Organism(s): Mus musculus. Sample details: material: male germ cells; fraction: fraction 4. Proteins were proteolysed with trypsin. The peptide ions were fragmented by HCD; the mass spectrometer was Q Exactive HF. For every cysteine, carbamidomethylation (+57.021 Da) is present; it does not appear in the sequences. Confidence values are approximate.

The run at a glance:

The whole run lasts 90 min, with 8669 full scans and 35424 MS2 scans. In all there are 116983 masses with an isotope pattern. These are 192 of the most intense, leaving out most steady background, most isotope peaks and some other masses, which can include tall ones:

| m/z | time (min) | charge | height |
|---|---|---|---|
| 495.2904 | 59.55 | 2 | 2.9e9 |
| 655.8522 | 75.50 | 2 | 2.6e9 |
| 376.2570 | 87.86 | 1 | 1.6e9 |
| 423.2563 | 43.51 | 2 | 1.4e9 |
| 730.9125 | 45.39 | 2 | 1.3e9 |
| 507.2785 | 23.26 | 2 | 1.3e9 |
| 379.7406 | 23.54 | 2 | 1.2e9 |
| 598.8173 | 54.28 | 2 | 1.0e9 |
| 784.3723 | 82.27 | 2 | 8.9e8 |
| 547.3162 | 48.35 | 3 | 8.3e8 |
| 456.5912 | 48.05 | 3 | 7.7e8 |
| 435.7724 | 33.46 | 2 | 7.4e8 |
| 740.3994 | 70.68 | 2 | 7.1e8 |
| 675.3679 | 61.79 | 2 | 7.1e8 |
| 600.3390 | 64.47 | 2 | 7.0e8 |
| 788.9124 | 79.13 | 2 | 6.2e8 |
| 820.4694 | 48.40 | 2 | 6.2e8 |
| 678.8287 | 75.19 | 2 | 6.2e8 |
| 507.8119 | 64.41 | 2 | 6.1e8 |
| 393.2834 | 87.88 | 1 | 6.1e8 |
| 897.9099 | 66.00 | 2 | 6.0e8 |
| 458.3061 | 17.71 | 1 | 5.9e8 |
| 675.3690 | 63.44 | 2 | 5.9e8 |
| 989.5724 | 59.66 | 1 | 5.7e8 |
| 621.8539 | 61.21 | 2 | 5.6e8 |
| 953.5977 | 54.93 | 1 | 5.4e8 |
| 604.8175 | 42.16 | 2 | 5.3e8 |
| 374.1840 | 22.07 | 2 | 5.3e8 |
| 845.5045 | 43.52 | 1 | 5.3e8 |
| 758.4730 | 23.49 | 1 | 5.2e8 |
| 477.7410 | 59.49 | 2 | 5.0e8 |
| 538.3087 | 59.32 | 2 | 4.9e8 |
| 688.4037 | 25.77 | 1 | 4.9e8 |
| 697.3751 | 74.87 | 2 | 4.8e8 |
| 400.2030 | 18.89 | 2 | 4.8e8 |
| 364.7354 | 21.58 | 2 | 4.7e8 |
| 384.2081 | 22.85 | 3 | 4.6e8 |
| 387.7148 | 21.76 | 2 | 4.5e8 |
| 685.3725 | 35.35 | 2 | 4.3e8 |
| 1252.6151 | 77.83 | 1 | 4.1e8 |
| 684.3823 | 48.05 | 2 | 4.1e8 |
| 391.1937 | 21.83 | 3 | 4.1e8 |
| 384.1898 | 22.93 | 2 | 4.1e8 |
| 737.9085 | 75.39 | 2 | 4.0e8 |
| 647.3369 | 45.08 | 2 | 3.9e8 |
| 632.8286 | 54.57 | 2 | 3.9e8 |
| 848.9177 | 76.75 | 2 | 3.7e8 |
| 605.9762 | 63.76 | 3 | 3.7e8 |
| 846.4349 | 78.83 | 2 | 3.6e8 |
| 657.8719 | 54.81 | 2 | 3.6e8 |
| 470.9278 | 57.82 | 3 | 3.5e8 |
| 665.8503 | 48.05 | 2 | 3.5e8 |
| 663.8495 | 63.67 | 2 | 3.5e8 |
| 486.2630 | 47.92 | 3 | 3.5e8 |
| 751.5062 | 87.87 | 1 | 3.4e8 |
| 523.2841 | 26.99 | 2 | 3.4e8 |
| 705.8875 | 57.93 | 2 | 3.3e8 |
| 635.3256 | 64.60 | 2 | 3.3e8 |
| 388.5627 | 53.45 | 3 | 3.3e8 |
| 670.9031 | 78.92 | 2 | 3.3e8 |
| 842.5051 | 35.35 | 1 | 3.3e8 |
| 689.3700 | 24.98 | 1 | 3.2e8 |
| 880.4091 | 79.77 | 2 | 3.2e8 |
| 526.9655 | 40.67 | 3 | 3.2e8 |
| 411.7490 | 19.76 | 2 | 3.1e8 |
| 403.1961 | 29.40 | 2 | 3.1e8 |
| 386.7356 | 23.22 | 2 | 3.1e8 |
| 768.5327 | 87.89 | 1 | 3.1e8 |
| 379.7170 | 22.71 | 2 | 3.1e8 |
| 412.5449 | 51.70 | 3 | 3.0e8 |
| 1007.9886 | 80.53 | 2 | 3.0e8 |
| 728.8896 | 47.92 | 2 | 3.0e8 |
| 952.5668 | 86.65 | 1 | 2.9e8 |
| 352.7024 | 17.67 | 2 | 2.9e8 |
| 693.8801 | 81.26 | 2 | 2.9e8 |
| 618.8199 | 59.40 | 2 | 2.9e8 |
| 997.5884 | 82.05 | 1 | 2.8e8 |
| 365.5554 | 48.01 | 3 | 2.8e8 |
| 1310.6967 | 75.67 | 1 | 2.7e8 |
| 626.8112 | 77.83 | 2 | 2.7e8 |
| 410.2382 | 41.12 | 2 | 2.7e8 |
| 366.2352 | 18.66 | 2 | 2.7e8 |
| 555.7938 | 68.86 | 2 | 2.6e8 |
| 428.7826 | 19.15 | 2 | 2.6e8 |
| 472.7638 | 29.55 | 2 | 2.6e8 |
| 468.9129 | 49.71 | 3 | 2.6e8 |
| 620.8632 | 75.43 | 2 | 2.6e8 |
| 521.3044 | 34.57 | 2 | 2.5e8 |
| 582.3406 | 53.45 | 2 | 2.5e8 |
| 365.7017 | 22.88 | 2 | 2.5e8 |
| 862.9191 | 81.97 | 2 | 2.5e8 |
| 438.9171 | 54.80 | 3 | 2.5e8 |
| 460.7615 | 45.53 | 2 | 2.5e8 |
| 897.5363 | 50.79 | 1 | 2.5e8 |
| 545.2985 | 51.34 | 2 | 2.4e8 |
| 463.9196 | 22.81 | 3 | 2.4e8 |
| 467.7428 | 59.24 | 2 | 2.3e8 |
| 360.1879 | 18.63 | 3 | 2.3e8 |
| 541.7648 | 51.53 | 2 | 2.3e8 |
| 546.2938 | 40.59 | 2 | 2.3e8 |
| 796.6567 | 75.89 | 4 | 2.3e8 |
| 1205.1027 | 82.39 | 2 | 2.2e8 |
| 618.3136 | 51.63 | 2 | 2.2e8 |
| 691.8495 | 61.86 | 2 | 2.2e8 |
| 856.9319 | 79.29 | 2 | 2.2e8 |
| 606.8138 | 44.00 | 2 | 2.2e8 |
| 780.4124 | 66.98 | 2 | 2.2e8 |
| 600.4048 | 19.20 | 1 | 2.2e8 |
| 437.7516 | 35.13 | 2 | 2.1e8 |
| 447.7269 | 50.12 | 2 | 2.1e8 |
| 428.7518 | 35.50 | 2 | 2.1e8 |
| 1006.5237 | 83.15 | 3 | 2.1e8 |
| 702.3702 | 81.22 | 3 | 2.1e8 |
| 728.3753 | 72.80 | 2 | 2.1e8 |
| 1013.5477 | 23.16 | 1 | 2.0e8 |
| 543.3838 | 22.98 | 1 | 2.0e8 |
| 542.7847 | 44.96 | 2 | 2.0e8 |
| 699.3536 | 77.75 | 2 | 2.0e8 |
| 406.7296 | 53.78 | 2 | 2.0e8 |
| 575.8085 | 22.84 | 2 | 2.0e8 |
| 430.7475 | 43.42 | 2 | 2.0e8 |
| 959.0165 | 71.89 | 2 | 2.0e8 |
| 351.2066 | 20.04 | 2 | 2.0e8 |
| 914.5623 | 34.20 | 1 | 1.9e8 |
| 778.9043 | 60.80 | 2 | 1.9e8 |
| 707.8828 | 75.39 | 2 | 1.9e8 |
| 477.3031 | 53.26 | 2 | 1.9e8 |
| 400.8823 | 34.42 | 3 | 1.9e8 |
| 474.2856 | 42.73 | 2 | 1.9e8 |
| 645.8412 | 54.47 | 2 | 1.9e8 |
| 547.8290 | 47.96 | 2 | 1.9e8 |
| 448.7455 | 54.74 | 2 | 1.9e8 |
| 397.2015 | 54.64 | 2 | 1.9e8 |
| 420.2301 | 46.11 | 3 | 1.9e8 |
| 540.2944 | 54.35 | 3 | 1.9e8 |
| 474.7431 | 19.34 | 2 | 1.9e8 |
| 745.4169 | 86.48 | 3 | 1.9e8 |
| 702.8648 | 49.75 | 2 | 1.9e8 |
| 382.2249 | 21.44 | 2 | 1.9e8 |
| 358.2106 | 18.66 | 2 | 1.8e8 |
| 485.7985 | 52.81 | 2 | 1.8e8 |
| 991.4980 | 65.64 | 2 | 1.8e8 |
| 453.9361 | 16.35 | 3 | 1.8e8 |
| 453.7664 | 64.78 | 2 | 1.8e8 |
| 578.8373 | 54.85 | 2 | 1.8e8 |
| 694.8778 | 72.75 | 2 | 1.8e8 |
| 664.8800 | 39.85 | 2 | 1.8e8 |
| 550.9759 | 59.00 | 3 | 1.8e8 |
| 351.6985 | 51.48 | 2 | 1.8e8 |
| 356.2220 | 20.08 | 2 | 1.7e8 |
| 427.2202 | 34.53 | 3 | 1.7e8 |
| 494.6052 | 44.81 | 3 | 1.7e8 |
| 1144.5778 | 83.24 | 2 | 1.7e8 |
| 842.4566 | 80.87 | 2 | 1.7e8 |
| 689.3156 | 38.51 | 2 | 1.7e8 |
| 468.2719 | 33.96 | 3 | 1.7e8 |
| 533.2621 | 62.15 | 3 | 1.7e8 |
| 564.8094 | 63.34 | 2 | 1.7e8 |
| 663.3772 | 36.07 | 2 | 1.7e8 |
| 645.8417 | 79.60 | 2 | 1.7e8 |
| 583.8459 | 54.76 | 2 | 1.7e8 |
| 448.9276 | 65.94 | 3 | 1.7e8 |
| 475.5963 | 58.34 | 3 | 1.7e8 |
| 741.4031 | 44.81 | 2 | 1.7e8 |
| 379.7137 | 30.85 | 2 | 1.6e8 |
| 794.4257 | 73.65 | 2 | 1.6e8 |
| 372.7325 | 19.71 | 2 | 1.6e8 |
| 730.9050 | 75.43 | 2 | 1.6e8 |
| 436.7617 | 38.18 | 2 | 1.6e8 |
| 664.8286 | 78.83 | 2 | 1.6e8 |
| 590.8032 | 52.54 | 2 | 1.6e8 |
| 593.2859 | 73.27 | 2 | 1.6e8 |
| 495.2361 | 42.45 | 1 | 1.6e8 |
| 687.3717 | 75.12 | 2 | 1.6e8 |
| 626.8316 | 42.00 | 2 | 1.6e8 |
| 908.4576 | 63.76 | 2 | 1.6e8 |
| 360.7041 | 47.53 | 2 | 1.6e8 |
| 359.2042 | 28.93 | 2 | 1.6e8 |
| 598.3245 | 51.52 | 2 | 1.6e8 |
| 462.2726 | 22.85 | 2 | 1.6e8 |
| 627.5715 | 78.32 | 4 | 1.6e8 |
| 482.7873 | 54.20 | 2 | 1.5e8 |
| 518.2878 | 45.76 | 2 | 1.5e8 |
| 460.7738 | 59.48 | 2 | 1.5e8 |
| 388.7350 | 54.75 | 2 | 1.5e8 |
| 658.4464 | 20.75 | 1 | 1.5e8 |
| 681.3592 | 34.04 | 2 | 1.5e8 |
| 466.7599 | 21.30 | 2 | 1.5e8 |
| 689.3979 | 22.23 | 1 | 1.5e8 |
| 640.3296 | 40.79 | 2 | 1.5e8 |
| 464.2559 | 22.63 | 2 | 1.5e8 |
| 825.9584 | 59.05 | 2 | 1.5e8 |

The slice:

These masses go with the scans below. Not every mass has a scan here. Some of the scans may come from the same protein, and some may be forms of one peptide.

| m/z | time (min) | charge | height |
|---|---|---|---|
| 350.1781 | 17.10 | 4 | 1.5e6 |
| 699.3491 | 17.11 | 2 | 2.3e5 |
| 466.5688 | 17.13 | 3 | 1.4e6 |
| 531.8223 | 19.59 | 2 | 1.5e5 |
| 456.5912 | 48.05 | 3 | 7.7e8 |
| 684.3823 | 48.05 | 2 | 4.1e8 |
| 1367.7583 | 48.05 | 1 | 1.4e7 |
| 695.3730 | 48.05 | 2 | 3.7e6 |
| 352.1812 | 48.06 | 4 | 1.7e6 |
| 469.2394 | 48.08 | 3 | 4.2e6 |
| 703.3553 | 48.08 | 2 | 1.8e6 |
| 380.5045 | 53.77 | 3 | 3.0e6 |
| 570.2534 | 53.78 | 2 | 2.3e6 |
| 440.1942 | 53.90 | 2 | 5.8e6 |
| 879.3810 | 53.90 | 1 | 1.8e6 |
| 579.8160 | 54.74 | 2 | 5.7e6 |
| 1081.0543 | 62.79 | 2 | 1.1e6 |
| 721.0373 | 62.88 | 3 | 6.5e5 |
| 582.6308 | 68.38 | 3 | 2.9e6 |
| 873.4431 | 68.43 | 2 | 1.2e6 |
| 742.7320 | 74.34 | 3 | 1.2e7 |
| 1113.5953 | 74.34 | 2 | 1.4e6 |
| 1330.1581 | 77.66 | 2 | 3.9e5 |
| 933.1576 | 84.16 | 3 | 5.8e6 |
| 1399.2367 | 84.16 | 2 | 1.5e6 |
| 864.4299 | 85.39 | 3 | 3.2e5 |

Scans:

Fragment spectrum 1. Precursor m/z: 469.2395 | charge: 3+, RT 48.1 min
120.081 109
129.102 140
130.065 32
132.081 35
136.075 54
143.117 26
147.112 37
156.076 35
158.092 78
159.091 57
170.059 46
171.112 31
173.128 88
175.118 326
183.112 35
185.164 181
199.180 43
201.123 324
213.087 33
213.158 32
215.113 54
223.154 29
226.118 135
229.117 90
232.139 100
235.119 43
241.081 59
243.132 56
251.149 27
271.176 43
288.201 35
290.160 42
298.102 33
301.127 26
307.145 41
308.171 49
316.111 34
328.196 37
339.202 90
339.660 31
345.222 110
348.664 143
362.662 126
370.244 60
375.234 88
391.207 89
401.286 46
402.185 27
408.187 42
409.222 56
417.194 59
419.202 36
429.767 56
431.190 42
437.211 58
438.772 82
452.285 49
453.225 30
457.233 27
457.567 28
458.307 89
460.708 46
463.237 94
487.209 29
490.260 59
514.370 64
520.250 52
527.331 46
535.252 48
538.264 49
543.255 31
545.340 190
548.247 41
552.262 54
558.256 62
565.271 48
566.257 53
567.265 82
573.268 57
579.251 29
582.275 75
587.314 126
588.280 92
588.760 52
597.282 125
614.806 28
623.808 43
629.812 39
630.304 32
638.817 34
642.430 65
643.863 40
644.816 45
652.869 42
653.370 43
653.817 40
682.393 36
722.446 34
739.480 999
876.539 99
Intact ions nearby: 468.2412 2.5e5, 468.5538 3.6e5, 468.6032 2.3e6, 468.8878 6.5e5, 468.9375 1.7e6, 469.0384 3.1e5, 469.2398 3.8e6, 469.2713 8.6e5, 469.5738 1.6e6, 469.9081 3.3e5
Interpreted peaks: y1-NH3 at 158.09 | y1 at 175.12 | a2 at 185.16 | b2 at 213.16 | y2-NH3 at 215.11 | y2 at 232.14 | y3-NH3 at 328.20 | y3 at 345.22 | b8^2 at 431.19 | y4 at 458.31 | parent-H2O^3 at 463.24 | y5-H2O at 527.33 | y5 at 545.34 | y11-H2O^2 at 588.28 | y11-NH3^2 at 588.76 | y11^2 at 597.28 | y12-H2O^2 at 644.82 | y12^2 at 653.82 | y6 at 682.39
Suggested sequence: VISLSGEHSIIGR with a calcium ion in place of two protons (+37.947 Da) (unlocalised) - good, 90%
Protein: Superoxide dismutase [Cu-Zn] (Sod1, P08228)

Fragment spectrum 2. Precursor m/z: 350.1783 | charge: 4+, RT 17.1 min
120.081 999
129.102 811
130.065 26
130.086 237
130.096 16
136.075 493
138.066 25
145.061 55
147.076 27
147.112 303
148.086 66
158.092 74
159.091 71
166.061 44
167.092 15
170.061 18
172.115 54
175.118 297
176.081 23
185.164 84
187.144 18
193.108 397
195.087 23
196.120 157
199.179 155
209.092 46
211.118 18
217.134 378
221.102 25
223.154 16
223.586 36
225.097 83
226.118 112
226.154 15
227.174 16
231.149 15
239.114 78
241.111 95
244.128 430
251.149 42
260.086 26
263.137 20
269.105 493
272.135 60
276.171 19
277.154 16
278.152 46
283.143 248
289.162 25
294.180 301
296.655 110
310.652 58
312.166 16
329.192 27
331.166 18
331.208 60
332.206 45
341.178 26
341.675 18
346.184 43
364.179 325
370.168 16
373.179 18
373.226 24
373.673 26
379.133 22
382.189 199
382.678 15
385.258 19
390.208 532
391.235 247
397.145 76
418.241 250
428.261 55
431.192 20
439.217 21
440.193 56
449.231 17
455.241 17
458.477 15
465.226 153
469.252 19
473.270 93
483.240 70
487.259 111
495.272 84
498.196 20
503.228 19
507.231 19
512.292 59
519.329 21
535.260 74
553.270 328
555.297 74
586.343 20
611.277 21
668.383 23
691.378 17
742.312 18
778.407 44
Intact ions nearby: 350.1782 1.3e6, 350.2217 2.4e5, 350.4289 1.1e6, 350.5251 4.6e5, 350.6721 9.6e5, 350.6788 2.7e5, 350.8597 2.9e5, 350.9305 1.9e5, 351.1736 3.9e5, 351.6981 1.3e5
Interpreted peaks: imm. F at 120.08 | y1-H2O at 129.10 | y1-NH3 at 130.09 | y1 at 147.11 | y3^2 at 196.12 | a2 at 241.11 | internal-SGD at 260.09 | b2 at 269.11 | y2-H2O at 276.17 | y2-NH3 at 277.15 | y2 at 294.18 | b5^2 at 310.65 | b3-H2O at 364.18 | b7-H2O^2 at 373.67 | b3 at 382.19 | b7^2 at 382.68 | y3 at 391.24 | internal-HSGD at 397.15 | b8^2 at 440.19 | y8-H2O^2 at 449.23 | a4 at 455.24 | b4-H2O at 465.23 | b4 at 483.24 | y4 at 519.33 | y6 at 691.38 | y7 at 778.41
Suggested sequence: HMLTHSGDKPFK - firm, 99%
Protein: Zinc finger protein AEBP2 (Aebp2, Q9Z248)

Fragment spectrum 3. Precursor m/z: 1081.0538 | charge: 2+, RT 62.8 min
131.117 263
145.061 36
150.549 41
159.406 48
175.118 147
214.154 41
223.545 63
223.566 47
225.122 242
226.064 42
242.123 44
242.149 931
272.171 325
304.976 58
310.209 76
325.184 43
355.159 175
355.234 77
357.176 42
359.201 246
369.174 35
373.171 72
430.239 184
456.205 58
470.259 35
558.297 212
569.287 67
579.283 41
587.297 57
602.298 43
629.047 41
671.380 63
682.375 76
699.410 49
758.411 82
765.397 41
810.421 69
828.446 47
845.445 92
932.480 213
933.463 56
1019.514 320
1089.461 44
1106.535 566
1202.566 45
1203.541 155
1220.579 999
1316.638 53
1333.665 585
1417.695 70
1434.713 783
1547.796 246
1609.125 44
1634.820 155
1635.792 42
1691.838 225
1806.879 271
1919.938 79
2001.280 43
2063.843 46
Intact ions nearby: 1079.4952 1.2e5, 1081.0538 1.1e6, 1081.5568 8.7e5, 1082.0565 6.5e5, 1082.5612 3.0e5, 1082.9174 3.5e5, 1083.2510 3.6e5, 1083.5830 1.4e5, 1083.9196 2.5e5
Interpreted peaks: internal-GS at 145.06 | y1 at 175.12 | a2 at 214.15 | b2-NH3 at 225.12 | b2 at 242.15 | y2 at 272.17 | b3 at 355.23 | internal-QLD at 357.18 | y3 at 359.20 | internal-LDGS at 373.17 | y4 at 430.24 | b4 at 470.26 | y5 at 558.30 | y6 at 671.38 | y7 at 758.41 | y15-H2O^2 at 765.40 | b8 at 828.45 | y8 at 845.45 | y9 at 932.48 | y10 at 1019.51 | y11 at 1106.54 | y12-H2O at 1202.57 | y12 at 1220.58 | y13-NH3 at 1316.64 | y13 at 1333.67 | y14-NH3 at 1417.70 | y14 at 1434.71 | y15 at 1547.80 | y16 at 1634.82 | y17 at 1691.84 | y18 at 1806.88
Suggested sequence: LQLDGSLTLNSSSSSLQASPR - firm, 99%
Protein: Enhancer of mRNA-decapping protein 4 (Edc4, Q3UJB9)

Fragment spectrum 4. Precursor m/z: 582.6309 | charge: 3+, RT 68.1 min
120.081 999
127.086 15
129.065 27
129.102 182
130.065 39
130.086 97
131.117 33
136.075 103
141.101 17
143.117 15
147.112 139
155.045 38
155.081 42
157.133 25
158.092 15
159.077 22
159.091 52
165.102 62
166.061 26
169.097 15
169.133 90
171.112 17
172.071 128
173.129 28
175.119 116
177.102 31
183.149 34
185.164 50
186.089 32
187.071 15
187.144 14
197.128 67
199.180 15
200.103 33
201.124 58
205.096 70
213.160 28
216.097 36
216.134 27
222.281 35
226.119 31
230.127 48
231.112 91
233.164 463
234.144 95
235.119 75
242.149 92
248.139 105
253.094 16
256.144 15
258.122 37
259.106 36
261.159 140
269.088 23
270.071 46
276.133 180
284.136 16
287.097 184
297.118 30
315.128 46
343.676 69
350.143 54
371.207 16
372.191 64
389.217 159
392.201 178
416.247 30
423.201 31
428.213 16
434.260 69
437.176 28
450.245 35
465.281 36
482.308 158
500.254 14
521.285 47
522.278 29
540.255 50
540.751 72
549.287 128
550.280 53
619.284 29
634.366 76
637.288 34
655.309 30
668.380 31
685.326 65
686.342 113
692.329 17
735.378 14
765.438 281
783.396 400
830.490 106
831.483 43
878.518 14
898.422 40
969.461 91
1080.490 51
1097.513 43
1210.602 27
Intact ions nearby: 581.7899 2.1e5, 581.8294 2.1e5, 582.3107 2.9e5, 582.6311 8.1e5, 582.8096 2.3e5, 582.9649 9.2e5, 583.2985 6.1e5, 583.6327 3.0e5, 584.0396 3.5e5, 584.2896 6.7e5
Interpreted peaks: imm. F at 120.08 | y1-H2O at 129.10 | y1-NH3 at 130.09 | y1 at 147.11 | internal-AD-CO at 159.08 | internal-SL-CO at 173.13 | internal-AD at 187.07 | internal-QA at 200.10 | internal-SL at 201.12 | y2-H2O at 216.13 | a2 at 233.16 | y2 at 234.14 | internal-PH at 235.12 | internal-LQ at 242.15 | internal-FQ-CO at 248.14 | internal-HN(+0.98) at 253.09 | b2 at 261.16 | internal-FQ at 276.13 | internal-QAD at 315.13 | y6^2 at 343.68 | internal-DPH at 350.14 | b3-H2O at 371.21 | b3-NH3 at 372.19 | b3 at 389.22 | y7^2 at 392.20 | y4-H2O at 416.25 | internal-FQF at 423.20 | internal-LQAD at 428.21 | y4 at 434.26 | internal-PHN(+0.98)S at 437.18 | y10-H2O^2 at 540.26 | y10-NH3^2 at 540.75 | y5 at 549.29 | internal-PHN(+0.98)SLS at 637.29 | y6 at 686.34 | y7 at 783.40 | y8 at 898.42 | y9 at 969.46 | y10-NH3 at 1080.49 | y10 at 1097.51 | y11 at 1210.60
Suggested sequence: LFQFLQADPHN(+0.98)SLSK - firm, 99%
Protein: Enhancer of mRNA-decapping protein 4 (Edc4, Q3UJB9)

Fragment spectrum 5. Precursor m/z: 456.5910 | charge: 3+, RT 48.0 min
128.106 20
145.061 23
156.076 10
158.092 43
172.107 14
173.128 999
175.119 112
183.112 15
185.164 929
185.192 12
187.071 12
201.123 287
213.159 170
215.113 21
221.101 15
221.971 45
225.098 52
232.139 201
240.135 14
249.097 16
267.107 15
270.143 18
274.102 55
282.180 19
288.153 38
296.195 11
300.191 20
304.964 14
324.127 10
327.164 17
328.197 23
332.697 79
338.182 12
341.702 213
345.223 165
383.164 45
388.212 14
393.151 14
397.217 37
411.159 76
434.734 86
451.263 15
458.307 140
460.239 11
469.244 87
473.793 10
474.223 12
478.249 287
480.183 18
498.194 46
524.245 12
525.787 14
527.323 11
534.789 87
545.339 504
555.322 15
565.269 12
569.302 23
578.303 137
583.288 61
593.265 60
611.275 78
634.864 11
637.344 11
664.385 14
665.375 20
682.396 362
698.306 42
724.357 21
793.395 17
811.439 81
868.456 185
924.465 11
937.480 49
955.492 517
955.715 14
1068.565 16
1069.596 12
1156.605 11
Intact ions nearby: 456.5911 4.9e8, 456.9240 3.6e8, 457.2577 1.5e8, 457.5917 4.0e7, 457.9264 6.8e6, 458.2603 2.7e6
Against scan 1, the neutral mass is about 37.95 Da lighter. Recurring here: that scan's b2, y1, y2, y3, y4, y5 and y6. Shifted by that mass, divided by the ion's charge: that scan's y11^2 to 578.30.
Interpreted peaks: internal-SG at 145.06 | y1-NH3 at 158.09 | internal-IS-CO at 173.13 | y1 at 175.12 | internal-IS-H2O at 183.11 | a2 at 185.16 | internal-GE at 187.07 | internal-IS at 201.12 | b2 at 213.16 | y2-NH3 at 215.11 | internal-HS at 225.10 | y2 at 232.14 | internal-EH-H2O at 249.10 | internal-EH at 267.11 | internal-SLS-H2O at 270.14 | internal-SGE at 274.10 | b3-H2O at 282.18 | internal-SLS at 288.15 | b3 at 300.19 | internal-GEH at 324.13 | y3-NH3 at 328.20 | y6-H2O^2 at 332.70 | internal-HSI at 338.18 | y6^2 at 341.70 | y3 at 345.22 | y7-H2O^2 at 397.22 | internal-SGEH at 411.16 | y8^2 at 434.73 | internal-HSII at 451.26 | y4 at 458.31 | y9-H2O^2 at 469.24 | y9^2 at 478.25 | y10-H2O^2 at 525.79 | y5-H2O at 527.32 | y10^2 at 534.79 | y5 at 545.34 | y11-H2O^2 at 569.30 | y11^2 at 578.30 | y6-H2O at 664.39 | y6-NH3 at 665.38 | y6 at 682.40 | y7 at 811.44 | y8 at 868.46 | y9-H2O at 937.48 | y9 at 955.49
Suggested sequence: VISLSGEHSIIGR - firm, 99%
Protein: Superoxide dismutase [Cu-Zn] (Sod1, P08228)

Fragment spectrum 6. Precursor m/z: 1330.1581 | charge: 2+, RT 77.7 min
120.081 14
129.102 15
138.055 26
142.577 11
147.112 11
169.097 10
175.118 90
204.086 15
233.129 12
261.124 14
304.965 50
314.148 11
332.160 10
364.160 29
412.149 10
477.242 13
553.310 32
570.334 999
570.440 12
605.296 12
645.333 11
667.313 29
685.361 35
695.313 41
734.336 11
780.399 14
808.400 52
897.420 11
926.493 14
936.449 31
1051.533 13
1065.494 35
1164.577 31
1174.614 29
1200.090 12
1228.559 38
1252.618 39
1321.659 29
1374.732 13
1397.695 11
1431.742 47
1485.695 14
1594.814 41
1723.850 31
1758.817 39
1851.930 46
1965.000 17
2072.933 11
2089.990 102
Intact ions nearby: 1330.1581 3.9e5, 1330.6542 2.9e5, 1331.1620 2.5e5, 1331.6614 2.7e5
Interpreted peaks: imm. F at 120.08 | internal-PA at 169.10 | y1 at 175.12 | a2 at 233.13 | b2 at 261.12 | b3-H2O at 314.15 | b3 at 332.16 | internal-PEH at 364.16 | internal-PEHL at 477.24 | y5-NH3 at 553.31 | y5 at 570.33 | internal-PAPEHL at 645.33 | a6 at 667.31 | y6 at 685.36 | b6 at 695.31 | b13-H2O^2 at 734.34 | a7 at 780.40 | b7 at 808.40 | y9 at 926.49 | b8 at 936.45 | y19^2 at 1051.53 | b9 at 1065.49 | y21^2 at 1164.58 | y11 at 1174.61 | y22^2 at 1200.09 | b10 at 1228.56 | parent-NH3^2 at 1321.66 | y13 at 1374.73 | y14 at 1431.74 | b13 at 1485.70 | y15 at 1594.81 | y16 at 1723.85 | y17 at 1851.93 | y18 at 1965.00 | b19-NH3 at 2072.93 | b19 at 2089.99
Suggested sequence: YPAPEHLQEYGSIFTGALDPGLQR - firm, 99%
Protein: WASH complex subunit 1 (Washc1, Q8VDD8)

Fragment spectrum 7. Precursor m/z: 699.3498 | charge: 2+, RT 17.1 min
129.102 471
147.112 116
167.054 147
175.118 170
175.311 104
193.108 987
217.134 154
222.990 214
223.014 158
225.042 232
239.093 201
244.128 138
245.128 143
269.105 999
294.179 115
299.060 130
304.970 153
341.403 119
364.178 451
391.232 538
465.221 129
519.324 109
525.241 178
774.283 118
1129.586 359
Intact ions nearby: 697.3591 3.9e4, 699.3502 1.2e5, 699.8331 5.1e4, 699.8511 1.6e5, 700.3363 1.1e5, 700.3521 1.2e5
The same neutral mass as scan 2, in a different charge state and at about the same time. The peaks in common include that scan's b2, y1, y2, y3 and y4.
Interpreted peaks: y1-H2O at 129.10 | y1 at 147.11 | internal-ML-CO at 217.13 | internal-DK at 244.13 | internal-ML at 245.13 | b2 at 269.11 | y2 at 294.18 | b3-H2O at 364.18 | y3 at 391.23 | b4-H2O at 465.22 | y4 at 519.32 | y10 at 1129.59
Suggested sequence: HMLTHSGDKPFK - good, 90%
Protein: Zinc finger protein AEBP2 (Aebp2, Q9Z248)

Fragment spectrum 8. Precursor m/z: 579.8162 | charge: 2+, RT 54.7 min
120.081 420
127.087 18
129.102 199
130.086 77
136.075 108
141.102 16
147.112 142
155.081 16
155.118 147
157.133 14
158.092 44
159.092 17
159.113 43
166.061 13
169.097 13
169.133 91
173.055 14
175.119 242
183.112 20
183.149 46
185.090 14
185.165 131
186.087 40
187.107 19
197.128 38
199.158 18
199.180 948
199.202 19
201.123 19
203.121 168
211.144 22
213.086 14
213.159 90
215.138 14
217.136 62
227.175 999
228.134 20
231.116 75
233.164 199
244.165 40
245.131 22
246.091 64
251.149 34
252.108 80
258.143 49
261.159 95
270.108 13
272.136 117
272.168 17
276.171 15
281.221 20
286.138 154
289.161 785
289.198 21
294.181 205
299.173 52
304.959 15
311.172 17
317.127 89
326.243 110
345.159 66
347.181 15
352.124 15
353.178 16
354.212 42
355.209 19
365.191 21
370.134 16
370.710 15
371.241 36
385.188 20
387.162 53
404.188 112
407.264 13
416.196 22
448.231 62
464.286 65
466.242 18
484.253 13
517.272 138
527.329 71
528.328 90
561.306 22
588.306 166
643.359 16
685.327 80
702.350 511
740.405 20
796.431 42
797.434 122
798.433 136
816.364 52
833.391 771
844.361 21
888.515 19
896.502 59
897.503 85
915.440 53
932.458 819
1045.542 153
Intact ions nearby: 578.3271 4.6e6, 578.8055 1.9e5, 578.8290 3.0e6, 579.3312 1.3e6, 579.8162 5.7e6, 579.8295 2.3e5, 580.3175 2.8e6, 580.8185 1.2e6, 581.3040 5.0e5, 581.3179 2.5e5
Interpreted peaks: y1-NH3 at 158.09 | y1 at 175.12 | internal-LV-CO at 185.17 | internal-NA at 186.09 | a2 at 199.18 | internal-VM-CO at 203.12 | internal-LV at 213.16 | b2 at 227.18 | internal-VM at 231.12 | internal-MN at 246.09 | y2-NH3 at 272.14 | y2 at 289.16 | internal-NAL at 299.17 | internal-MNA at 317.13 | b3 at 326.24 | internal-VMN at 345.16 | y3-NH3 at 387.16 | y3 at 404.19 | internal-VMNA at 416.20 | y4 at 517.27 | y5 at 588.31 | y6-NH3 at 685.33 | y6 at 702.35 | y7-NH3 at 816.36 | y7 at 833.39 | y8-NH3 at 915.44 | y8 at 932.46 | y9 at 1045.54
Suggested sequence: ILVMNALDNR - firm, 99%
Protein: SUMO-activating enzyme subunit 2 (Uba2, Q9Z1F9)

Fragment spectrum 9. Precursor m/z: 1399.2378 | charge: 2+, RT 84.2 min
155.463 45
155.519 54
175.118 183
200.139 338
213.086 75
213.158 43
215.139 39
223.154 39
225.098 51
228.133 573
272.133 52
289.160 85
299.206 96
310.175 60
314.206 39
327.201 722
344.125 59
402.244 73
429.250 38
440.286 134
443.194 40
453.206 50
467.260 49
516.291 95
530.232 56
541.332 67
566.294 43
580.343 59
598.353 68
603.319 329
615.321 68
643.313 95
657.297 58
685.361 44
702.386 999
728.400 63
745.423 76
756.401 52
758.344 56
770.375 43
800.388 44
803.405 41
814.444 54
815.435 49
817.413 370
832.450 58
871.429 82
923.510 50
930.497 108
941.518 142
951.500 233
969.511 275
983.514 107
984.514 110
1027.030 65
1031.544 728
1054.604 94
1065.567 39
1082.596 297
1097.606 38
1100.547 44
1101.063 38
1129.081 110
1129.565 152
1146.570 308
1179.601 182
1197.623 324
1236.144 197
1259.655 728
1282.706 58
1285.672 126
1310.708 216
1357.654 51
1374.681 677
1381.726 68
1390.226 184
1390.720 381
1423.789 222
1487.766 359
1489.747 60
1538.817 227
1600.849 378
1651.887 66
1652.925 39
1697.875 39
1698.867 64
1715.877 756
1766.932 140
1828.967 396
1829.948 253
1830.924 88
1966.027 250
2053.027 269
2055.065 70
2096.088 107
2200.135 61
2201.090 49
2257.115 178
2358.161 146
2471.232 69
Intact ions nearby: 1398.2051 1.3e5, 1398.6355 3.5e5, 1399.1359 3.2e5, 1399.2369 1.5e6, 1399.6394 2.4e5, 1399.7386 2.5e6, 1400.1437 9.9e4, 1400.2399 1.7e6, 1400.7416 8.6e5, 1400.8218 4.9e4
Interpreted peaks: y1 at 175.12 | a2 at 200.14 | internal-LV at 213.16 | internal-LT at 215.14 | internal-SH at 225.10 | b2 at 228.13 | y2-NH3 at 272.13 | y2 at 289.16 | a3 at 299.21 | b3-NH3 at 310.18 | internal-VLT at 314.21 | b3 at 327.20 | y3 at 402.24 | b4 at 440.29 | internal-SHID at 453.21 | y4 at 516.29 | b5 at 541.33 | b6-H2O at 580.34 | b6 at 598.35 | y5 at 603.32 | y6-NH3 at 685.36 | y6 at 702.39 | b7-NH3 at 728.40 | b7 at 745.42 | y7-NH3 at 800.39 | b8-H2O at 814.44 | b8-NH3 at 815.44 | y7 at 817.41 | b8 at 832.45 | y8 at 930.50 | a9 at 941.52 | b9-H2O at 951.50 | b9 at 969.51 | y17^2 at 983.51 | y18^2 at 1027.03 | y9 at 1031.54 | a10 at 1054.60 | b10-NH3 at 1065.57 | b10 at 1082.60 | y20^2 at 1129.08 | y10 at 1146.57 | y21^2 at 1179.60 | b11 at 1197.62 | y22^2 at 1236.14 | y11 at 1259.66 | a12 at 1282.71 | y23^2 at 1285.67 | b12 at 1310.71 | y12-NH3 at 1357.65 | y12 at 1374.68 | parent-H2O^2 at 1390.23 | parent-NH3^2 at 1390.72 | b13 at 1423.79 | y13 at 1487.77 | b14 at 1538.82 | y14 at 1600.85 | b15 at 1651.89 | y15-H2O at 1697.88 | y15-NH3 at 1698.87 | y15 at 1715.88 | b16 at 1766.93 | y16 at 1828.97 | y17 at 1966.03 | b19 at 2096.09 | y19 at 2200.14 | y20 at 2257.12 | y21 at 2358.16
Suggested sequence: NLVLTGFSHIDLIDLDTIDVSNLNR - firm, 99%
Protein: SUMO-activating enzyme subunit 2 (Uba2, Q9Z1F9)

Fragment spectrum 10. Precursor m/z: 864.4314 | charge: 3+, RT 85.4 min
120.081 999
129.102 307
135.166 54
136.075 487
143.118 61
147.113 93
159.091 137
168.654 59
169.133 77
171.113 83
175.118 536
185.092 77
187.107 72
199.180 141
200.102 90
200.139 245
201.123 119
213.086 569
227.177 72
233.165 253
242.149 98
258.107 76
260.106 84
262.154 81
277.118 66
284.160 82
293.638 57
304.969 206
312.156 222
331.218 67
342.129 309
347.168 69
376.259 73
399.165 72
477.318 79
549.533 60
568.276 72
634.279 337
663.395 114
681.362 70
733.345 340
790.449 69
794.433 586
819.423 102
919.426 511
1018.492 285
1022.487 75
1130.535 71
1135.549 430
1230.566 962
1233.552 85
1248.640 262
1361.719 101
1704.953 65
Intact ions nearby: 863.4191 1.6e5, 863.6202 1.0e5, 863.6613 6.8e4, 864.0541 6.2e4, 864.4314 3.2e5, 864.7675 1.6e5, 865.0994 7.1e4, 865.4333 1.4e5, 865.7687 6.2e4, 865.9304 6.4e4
Interpreted peaks: imm. W at 159.09 | y1 at 175.12 | internal-PD-CO at 185.09 | a2 at 199.18 | internal-PD at 213.09 | b2 at 227.18 | internal-PDV at 312.16 | internal-PED at 342.13 | b4 at 477.32 | b9^2 at 568.28 | y5 at 634.28 | b5 at 663.40 | b11^2 at 681.36 | y6 at 733.35 | b6 at 794.43 | y7 at 919.43 | y8 at 1018.49 | b9 at 1135.55 | y10 at 1230.57 | b10 at 1248.64 | b11 at 1361.72
Suggested sequence: LLLHWMPEDILPDVWVNESER - firm, 99%
Protein: Zinc finger protein AEBP2 (Aebp2, Q9Z248)

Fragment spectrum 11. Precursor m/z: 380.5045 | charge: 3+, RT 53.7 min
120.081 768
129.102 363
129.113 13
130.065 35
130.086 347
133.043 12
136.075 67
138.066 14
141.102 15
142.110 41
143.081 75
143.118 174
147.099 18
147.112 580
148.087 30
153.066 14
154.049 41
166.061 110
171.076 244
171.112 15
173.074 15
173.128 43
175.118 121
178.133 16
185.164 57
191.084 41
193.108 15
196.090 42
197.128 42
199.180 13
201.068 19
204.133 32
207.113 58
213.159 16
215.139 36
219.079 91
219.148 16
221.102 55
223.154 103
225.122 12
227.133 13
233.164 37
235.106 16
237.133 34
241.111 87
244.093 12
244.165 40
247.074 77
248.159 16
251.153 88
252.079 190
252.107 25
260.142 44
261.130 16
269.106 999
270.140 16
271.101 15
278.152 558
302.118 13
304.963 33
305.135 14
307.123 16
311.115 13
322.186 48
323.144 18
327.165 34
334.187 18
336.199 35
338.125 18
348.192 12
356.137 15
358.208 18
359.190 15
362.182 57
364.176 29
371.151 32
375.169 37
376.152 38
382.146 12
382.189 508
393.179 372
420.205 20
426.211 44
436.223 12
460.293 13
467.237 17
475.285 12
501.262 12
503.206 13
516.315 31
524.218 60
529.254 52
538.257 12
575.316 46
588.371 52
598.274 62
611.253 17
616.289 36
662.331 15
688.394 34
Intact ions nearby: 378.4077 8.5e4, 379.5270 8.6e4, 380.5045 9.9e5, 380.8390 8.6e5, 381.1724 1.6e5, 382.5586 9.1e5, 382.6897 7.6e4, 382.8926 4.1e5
Interpreted peaks: imm. F at 120.08 | y1-H2O at 129.10 | y1-NH3 at 130.09 | y1 at 147.11 | internal-SM-CO at 191.08 | internal-SM-H2O at 201.07 | internal-FS-CO at 207.11 | internal-SM at 219.08 | internal-FS at 235.11 | a2 at 241.11 | internal-MN(+0.98) at 247.07 | y2-H2O at 260.14 | b2 at 269.11 | y2 at 278.15 | internal-IFS at 348.19 | b3-H2O at 364.18 | y6-NH3^2 at 371.15 | y3-H2O at 375.17 | y3-NH3 at 376.15 | b3 at 382.19 | y3 at 393.18 | a4 at 501.26 | y4 at 524.22 | b4 at 529.25 | b5-H2O at 598.27 | y5 at 611.25 | b5 at 616.29
Suggested sequence: MHIFSMN(+0.98)MK - firm, 99%
Protein: SUMO-activating enzyme subunit 2 (Uba2, Q9Z1F9)

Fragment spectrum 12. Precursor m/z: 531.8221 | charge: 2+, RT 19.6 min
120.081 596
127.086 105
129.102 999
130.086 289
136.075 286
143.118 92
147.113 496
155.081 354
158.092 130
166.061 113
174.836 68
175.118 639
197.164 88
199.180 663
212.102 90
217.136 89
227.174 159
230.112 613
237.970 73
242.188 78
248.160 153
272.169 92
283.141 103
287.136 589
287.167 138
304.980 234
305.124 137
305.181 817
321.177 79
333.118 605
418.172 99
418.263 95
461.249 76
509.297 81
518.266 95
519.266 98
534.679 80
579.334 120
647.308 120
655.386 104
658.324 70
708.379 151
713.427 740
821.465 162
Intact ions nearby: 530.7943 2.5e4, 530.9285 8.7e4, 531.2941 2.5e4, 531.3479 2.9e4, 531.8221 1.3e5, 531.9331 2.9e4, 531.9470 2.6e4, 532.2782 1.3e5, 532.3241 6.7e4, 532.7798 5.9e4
Interpreted peaks: y1-NH3 at 158.09 | y1 at 175.12 | b2 at 242.19 | y2 at 272.17 | y5 at 579.33 | y6 at 708.38 | y7 at 821.47
Suggested sequence: KLLEHVAPR - good, 90%
Protein: Signal-induced proliferation-associated protein 1 (Sipa1, P46062)

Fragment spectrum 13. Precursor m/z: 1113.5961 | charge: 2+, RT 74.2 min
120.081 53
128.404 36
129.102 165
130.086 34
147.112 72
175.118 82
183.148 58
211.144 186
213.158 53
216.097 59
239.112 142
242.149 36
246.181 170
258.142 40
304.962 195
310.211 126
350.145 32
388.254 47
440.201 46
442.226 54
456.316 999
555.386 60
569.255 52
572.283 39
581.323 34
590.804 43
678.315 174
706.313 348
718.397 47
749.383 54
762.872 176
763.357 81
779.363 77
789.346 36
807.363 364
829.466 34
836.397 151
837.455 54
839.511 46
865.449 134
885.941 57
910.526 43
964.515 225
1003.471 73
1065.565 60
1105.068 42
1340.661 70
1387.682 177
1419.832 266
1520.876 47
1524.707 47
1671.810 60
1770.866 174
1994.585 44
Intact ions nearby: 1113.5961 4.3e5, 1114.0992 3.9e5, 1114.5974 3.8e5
Interpreted peaks: imm. F at 120.08 | y1-H2O at 129.10 | y1-NH3 at 130.09 | y1 at 147.11 | internal-PL-CO at 183.15 | internal-PL at 211.14 | internal-LV at 213.16 | internal-SQ at 216.10 | internal-HT at 239.11 | y2 at 246.18 | internal-VPL at 310.21 | y4 at 456.32 | y5 at 555.39 | b5 at 569.26 | internal-PVALEA at 581.32 | a6 at 678.32 | b6 at 706.31 | b14^2 at 762.87 | a7 at 779.36 | b7-H2O at 789.35 | b7 at 807.36 | y15^2 at 829.47 | y7 at 839.51 | b16^2 at 885.94 | b9 at 1003.47 | b13 at 1387.68 | y13 at 1419.83 | y14 at 1520.88 | b15 at 1671.81 | b16 at 1770.87
Suggested sequence: (-17.03)-QISQEHTPVALEAHFVPLVK - firm, 99%
Protein: Serine/threonine-protein phosphatase 2A 65 kDa regulatory subunit A beta isoform (Ppp2r1b, Q7TNP2)

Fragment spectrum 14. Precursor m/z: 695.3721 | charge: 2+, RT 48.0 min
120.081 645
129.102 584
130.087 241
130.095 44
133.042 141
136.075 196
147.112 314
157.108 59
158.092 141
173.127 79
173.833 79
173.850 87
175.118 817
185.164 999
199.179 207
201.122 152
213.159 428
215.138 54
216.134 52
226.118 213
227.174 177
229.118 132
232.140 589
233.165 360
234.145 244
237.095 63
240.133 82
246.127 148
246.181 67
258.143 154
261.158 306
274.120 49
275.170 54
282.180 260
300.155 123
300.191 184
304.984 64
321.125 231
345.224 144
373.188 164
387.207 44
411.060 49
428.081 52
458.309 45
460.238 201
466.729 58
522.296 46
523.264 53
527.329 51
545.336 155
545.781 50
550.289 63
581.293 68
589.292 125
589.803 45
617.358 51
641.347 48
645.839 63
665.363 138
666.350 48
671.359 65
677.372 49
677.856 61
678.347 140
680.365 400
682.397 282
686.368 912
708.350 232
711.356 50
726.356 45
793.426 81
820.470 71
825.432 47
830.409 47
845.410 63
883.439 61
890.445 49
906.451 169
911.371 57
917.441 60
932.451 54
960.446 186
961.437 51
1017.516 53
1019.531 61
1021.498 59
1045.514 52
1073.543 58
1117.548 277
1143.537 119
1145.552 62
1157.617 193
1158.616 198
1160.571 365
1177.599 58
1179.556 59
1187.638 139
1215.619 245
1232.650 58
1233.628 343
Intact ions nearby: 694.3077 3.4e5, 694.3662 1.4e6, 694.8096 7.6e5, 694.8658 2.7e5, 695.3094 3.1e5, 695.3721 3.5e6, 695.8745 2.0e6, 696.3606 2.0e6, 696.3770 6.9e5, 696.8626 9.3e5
Compared with scan 5, this peptide measures about 21.98 Da heavier. Shared peaks include scan 5's b2, b3, y1, y2, y3, y4, y5 and y6. Moved by the same mass, divided by the ion's charge: scan 5's y8 to 890.45, y10^2 to 545.78, y11^2 to 589.29.
Interpreted peaks: y1-H2O at 157.11 | y1-NH3 at 158.09 | internal-IS-CO at 173.13 | y1 at 175.12 | a2 at 185.16 | internal-II-CO at 199.18 | internal-IS at 201.12 | b2 at 213.16 | internal-II at 227.17 | y2 at 232.14 | internal-LSG-H2O at 240.13 | internal-LSG at 258.14 | b3-H2O at 282.18 | b3 at 300.19 | y3 at 345.22 | y4 at 458.31 | b9^2 at 466.73 | b10^2 at 523.26 | y5-H2O at 527.33 | y5 at 545.34 | y10^2 at 545.78 | y11^2 at 589.29 | y12^2 at 645.84 | y6-NH3 at 665.36 | y6 at 682.40 | parent-H2O^2 at 686.37 | b7 at 708.35 | b8 at 845.41 | y8 at 890.45 | b9 at 932.45 | y9-NH3 at 960.45 | b10 at 1045.51 | y10-NH3 at 1073.54 | b11 at 1158.62 | y11-NH3 at 1160.57 | y11 at 1177.60 | a12 at 1187.64 | b12 at 1215.62
Suggested sequence: VISLSGEHSIIGR and a sodium ion in place of a proton (+21.982 Da), position not fixed by the fragments - good, 90%
Protein: Superoxide dismutase [Cu-Zn] (Sod1, P08228)

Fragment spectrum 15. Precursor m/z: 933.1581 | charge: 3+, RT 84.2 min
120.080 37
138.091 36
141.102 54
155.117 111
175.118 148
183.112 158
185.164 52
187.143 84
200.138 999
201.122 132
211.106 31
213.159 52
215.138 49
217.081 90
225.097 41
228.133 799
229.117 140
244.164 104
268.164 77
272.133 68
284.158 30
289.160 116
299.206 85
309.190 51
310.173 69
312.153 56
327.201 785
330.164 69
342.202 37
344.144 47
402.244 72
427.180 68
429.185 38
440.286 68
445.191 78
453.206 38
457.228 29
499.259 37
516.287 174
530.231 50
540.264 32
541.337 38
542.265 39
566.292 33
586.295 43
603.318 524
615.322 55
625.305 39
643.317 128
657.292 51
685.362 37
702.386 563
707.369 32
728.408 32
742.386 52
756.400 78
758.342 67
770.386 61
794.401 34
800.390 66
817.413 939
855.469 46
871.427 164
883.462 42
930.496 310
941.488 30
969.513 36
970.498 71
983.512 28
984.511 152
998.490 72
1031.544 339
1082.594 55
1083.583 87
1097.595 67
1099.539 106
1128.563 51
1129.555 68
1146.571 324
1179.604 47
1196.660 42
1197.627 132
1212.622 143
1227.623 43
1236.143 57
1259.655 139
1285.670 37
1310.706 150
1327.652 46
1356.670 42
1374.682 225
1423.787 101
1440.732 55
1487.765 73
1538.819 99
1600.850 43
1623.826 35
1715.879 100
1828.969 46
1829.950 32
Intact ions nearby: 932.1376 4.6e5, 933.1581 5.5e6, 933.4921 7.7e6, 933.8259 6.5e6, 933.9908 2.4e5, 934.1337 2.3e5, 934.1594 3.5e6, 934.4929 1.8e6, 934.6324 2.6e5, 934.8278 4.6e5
Same neutral mass as scan 9, at another charge and at about the same time. Recurring here: scan 9's y13, y14, y15, y16, y17^2, y21^2, y22^2 and y23^2.
Interpreted peaks: imm. F at 120.08 | y1 at 175.12 | internal-LV-CO at 185.16 | internal-LT-CO at 187.14 | a2 at 200.14 | internal-ID-CO at 201.12 | b2-NH3 at 211.11 | internal-LV at 213.16 | internal-LT at 215.14 | internal-DT at 217.08 | internal-SH at 225.10 | b2 at 228.13 | internal-ID at 229.12 | y2-NH3 at 272.13 | y2 at 289.16 | a3 at 299.21 | b3-H2O at 309.19 | b3-NH3 at 310.17 | internal-LDT-H2O at 312.15 | b3 at 327.20 | internal-LDT at 330.16 | internal-IDL at 342.20 | internal-DLD at 344.14 | y3 at 402.24 | internal-GFSH at 429.19 | b4 at 440.29 | internal-DLDT at 445.19 | internal-SHID at 453.21 | internal-DLID at 457.23 | y4-NH3 at 499.26 | y4 at 516.29 | b5 at 541.34 | y5-NH3 at 586.30 | y5 at 603.32 | y6-NH3 at 685.36 | y6 at 702.39 | y7-NH3 at 800.39 | y7 at 817.41 | y8 at 930.50 | b9 at 969.51 | y17^2 at 983.51 | y9 at 1031.54 | b10 at 1082.59 | y10-H2O at 1128.56 | y10 at 1146.57 | y21^2 at 1179.60 | b11 at 1197.63 | y22-NH3^2 at 1227.62 | y22^2 at 1236.14 | y11 at 1259.66 | y23^2 at 1285.67 | b12 at 1310.71 | y12-H2O at 1356.67 | y12 at 1374.68 | b13 at 1423.79 | y13 at 1487.77 | b14 at 1538.82 | y14 at 1600.85 | y15 at 1715.88 | y16 at 1828.97
Suggested sequence: NLVLTGFSHIDLIDLDTIDVSNLNR - firm, 99%
Protein: SUMO-activating enzyme subunit 2 (Uba2, Q9Z1F9)

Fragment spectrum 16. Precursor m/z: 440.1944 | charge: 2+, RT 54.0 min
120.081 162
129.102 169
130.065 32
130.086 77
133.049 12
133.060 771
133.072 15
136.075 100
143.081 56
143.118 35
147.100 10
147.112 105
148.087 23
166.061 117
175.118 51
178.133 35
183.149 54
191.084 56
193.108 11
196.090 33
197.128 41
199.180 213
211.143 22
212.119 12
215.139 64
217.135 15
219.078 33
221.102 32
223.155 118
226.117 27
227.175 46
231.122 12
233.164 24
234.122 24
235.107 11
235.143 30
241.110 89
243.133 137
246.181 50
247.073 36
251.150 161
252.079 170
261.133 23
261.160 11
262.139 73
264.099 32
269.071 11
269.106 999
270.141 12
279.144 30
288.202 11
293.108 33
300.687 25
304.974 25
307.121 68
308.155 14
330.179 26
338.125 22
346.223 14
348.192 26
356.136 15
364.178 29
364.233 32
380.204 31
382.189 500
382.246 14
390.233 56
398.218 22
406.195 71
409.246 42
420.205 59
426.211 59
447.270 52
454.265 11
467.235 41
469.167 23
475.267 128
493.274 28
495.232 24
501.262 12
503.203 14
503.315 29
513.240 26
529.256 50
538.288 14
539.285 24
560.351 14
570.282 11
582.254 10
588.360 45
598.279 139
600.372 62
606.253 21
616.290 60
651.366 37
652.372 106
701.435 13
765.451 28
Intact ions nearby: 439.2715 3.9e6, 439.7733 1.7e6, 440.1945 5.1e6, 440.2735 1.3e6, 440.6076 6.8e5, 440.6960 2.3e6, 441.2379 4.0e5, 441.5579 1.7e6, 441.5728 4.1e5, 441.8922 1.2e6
Relative to scan 11, this peptide measures about 260.12 Da lighter. Recurring here: scan 11's b2, b3, b4 and b5. Shifted by that mass: that scan's y3 to 133.06 (y1 here), y4 to 264.10 (y2 here).
Interpreted peaks: imm. F at 120.08 | y1 at 133.06 | internal-SM-CO at 191.08 | internal-SM at 219.08 | internal-HI-CO at 223.16 | internal-IF-CO at 233.16 | internal-FS at 235.11 | a2 at 241.11 | y2-NH3 at 247.07 | internal-HI at 251.15 | internal-IF at 261.16 | y2 at 264.10 | b2 at 269.11 | internal-IFS-H2O at 330.18 | internal-IFS at 348.19 | b3-H2O at 364.18 | b3 at 382.19 | internal-HIF at 398.22 | a4 at 501.26 | b4 at 529.26 | b5-H2O at 598.28 | b5 at 616.29
Suggested sequence: MHIFSMN - good, 90%
Protein: SUMO-activating enzyme subunit 2 (Uba2, Q9Z1F9)

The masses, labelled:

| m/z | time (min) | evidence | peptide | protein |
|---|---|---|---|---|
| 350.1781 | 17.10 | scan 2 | HMLTHSGDKPFK | Aebp2 |
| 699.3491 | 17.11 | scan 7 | HMLTHSGDKPFK | Aebp2 |
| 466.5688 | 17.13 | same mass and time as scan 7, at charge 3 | HMLTHSGDKPFK | Aebp2 |
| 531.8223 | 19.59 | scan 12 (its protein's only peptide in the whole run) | KLLEHVAPR | Sipa1 (rests on one peptide) |
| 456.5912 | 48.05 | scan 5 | VISLSGEHSIIGR | Sod1 |
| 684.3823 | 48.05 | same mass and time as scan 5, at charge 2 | VISLSGEHSIIGR | Sod1 |
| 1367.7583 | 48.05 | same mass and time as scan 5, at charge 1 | VISLSGEHSIIGR | Sod1 |
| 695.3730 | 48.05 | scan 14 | VISLSGEHSIIGR, carrying a sodium ion in place of a proton (+21.982 Da) at an undetermined site | Sod1 |
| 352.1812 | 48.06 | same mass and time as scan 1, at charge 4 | VISLSGEHSIIGR + a calcium ion in place of two protons (+37.947 Da) (site open) | Sod1 |
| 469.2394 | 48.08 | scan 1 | VISLSGEHSIIGR plus a calcium ion in place of two protons (+37.947 Da), site not determined | Sod1 |
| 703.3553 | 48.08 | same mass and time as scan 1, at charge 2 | VISLSGEHSIIGR with a calcium ion in place of two protons (+37.947 Da) (unlocalised) | Sod1 |
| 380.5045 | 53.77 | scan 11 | MHIFSMN(+0.98)MK | Uba2 |
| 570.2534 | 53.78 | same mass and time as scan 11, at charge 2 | MHIFSMN(+0.98)MK | Uba2 |
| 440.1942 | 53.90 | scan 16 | MHIFSMN | Uba2 |
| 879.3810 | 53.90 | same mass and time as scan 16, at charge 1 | MHIFSMN | Uba2 |
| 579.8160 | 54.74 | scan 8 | ILVMNALDNR | Uba2 |
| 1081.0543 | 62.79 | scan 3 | LQLDGSLTLNSSSSSLQASPR | Edc4 |
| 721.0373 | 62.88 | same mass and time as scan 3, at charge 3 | LQLDGSLTLNSSSSSLQASPR | Edc4 |
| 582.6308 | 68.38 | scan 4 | LFQFLQADPHN(+0.98)SLSK | Edc4 |
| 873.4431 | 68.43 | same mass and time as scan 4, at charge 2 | LFQFLQADPHN(+0.98)SLSK | Edc4 |
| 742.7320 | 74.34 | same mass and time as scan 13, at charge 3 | (-17.03)-QISQEHTPVALEAHFVPLVK | Ppp2r1b |
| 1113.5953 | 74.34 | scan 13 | (-17.03)-QISQEHTPVALEAHFVPLVK | Ppp2r1b |
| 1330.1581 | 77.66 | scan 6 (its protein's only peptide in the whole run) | YPAPEHLQEYGSIFTGALDPGLQR | Washc1 (rests on one peptide) |
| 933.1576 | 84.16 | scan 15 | NLVLTGFSHIDLIDLDTIDVSNLNR | Uba2 |
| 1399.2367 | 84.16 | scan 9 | NLVLTGFSHIDLIDLDTIDVSNLNR | Uba2 |
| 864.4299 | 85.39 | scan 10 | LLLHWMPEDILPDVWVNESER | Aebp2 |

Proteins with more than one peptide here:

- Scans 2, 7 and 10: 2 peptides of Zinc finger protein AEBP2 (Aebp2, Q9Z248). These scans cover residues 311-322 and 440-460 of its 504 residues.
- Scans 3 and 4: 2 peptides of Enhancer of mRNA-decapping protein 4 (Edc4, Q3UJB9). These scans cover residues 662-682 and 1374-1388 of its 1406 residues.
- Scans 8, 9, 11, 15 and 16: 4 peptides of SUMO-activating enzyme subunit 2 (Uba2, Q9Z1F9). These scans cover residues 35-59, 110-119 and 361-369 of its 638 residues.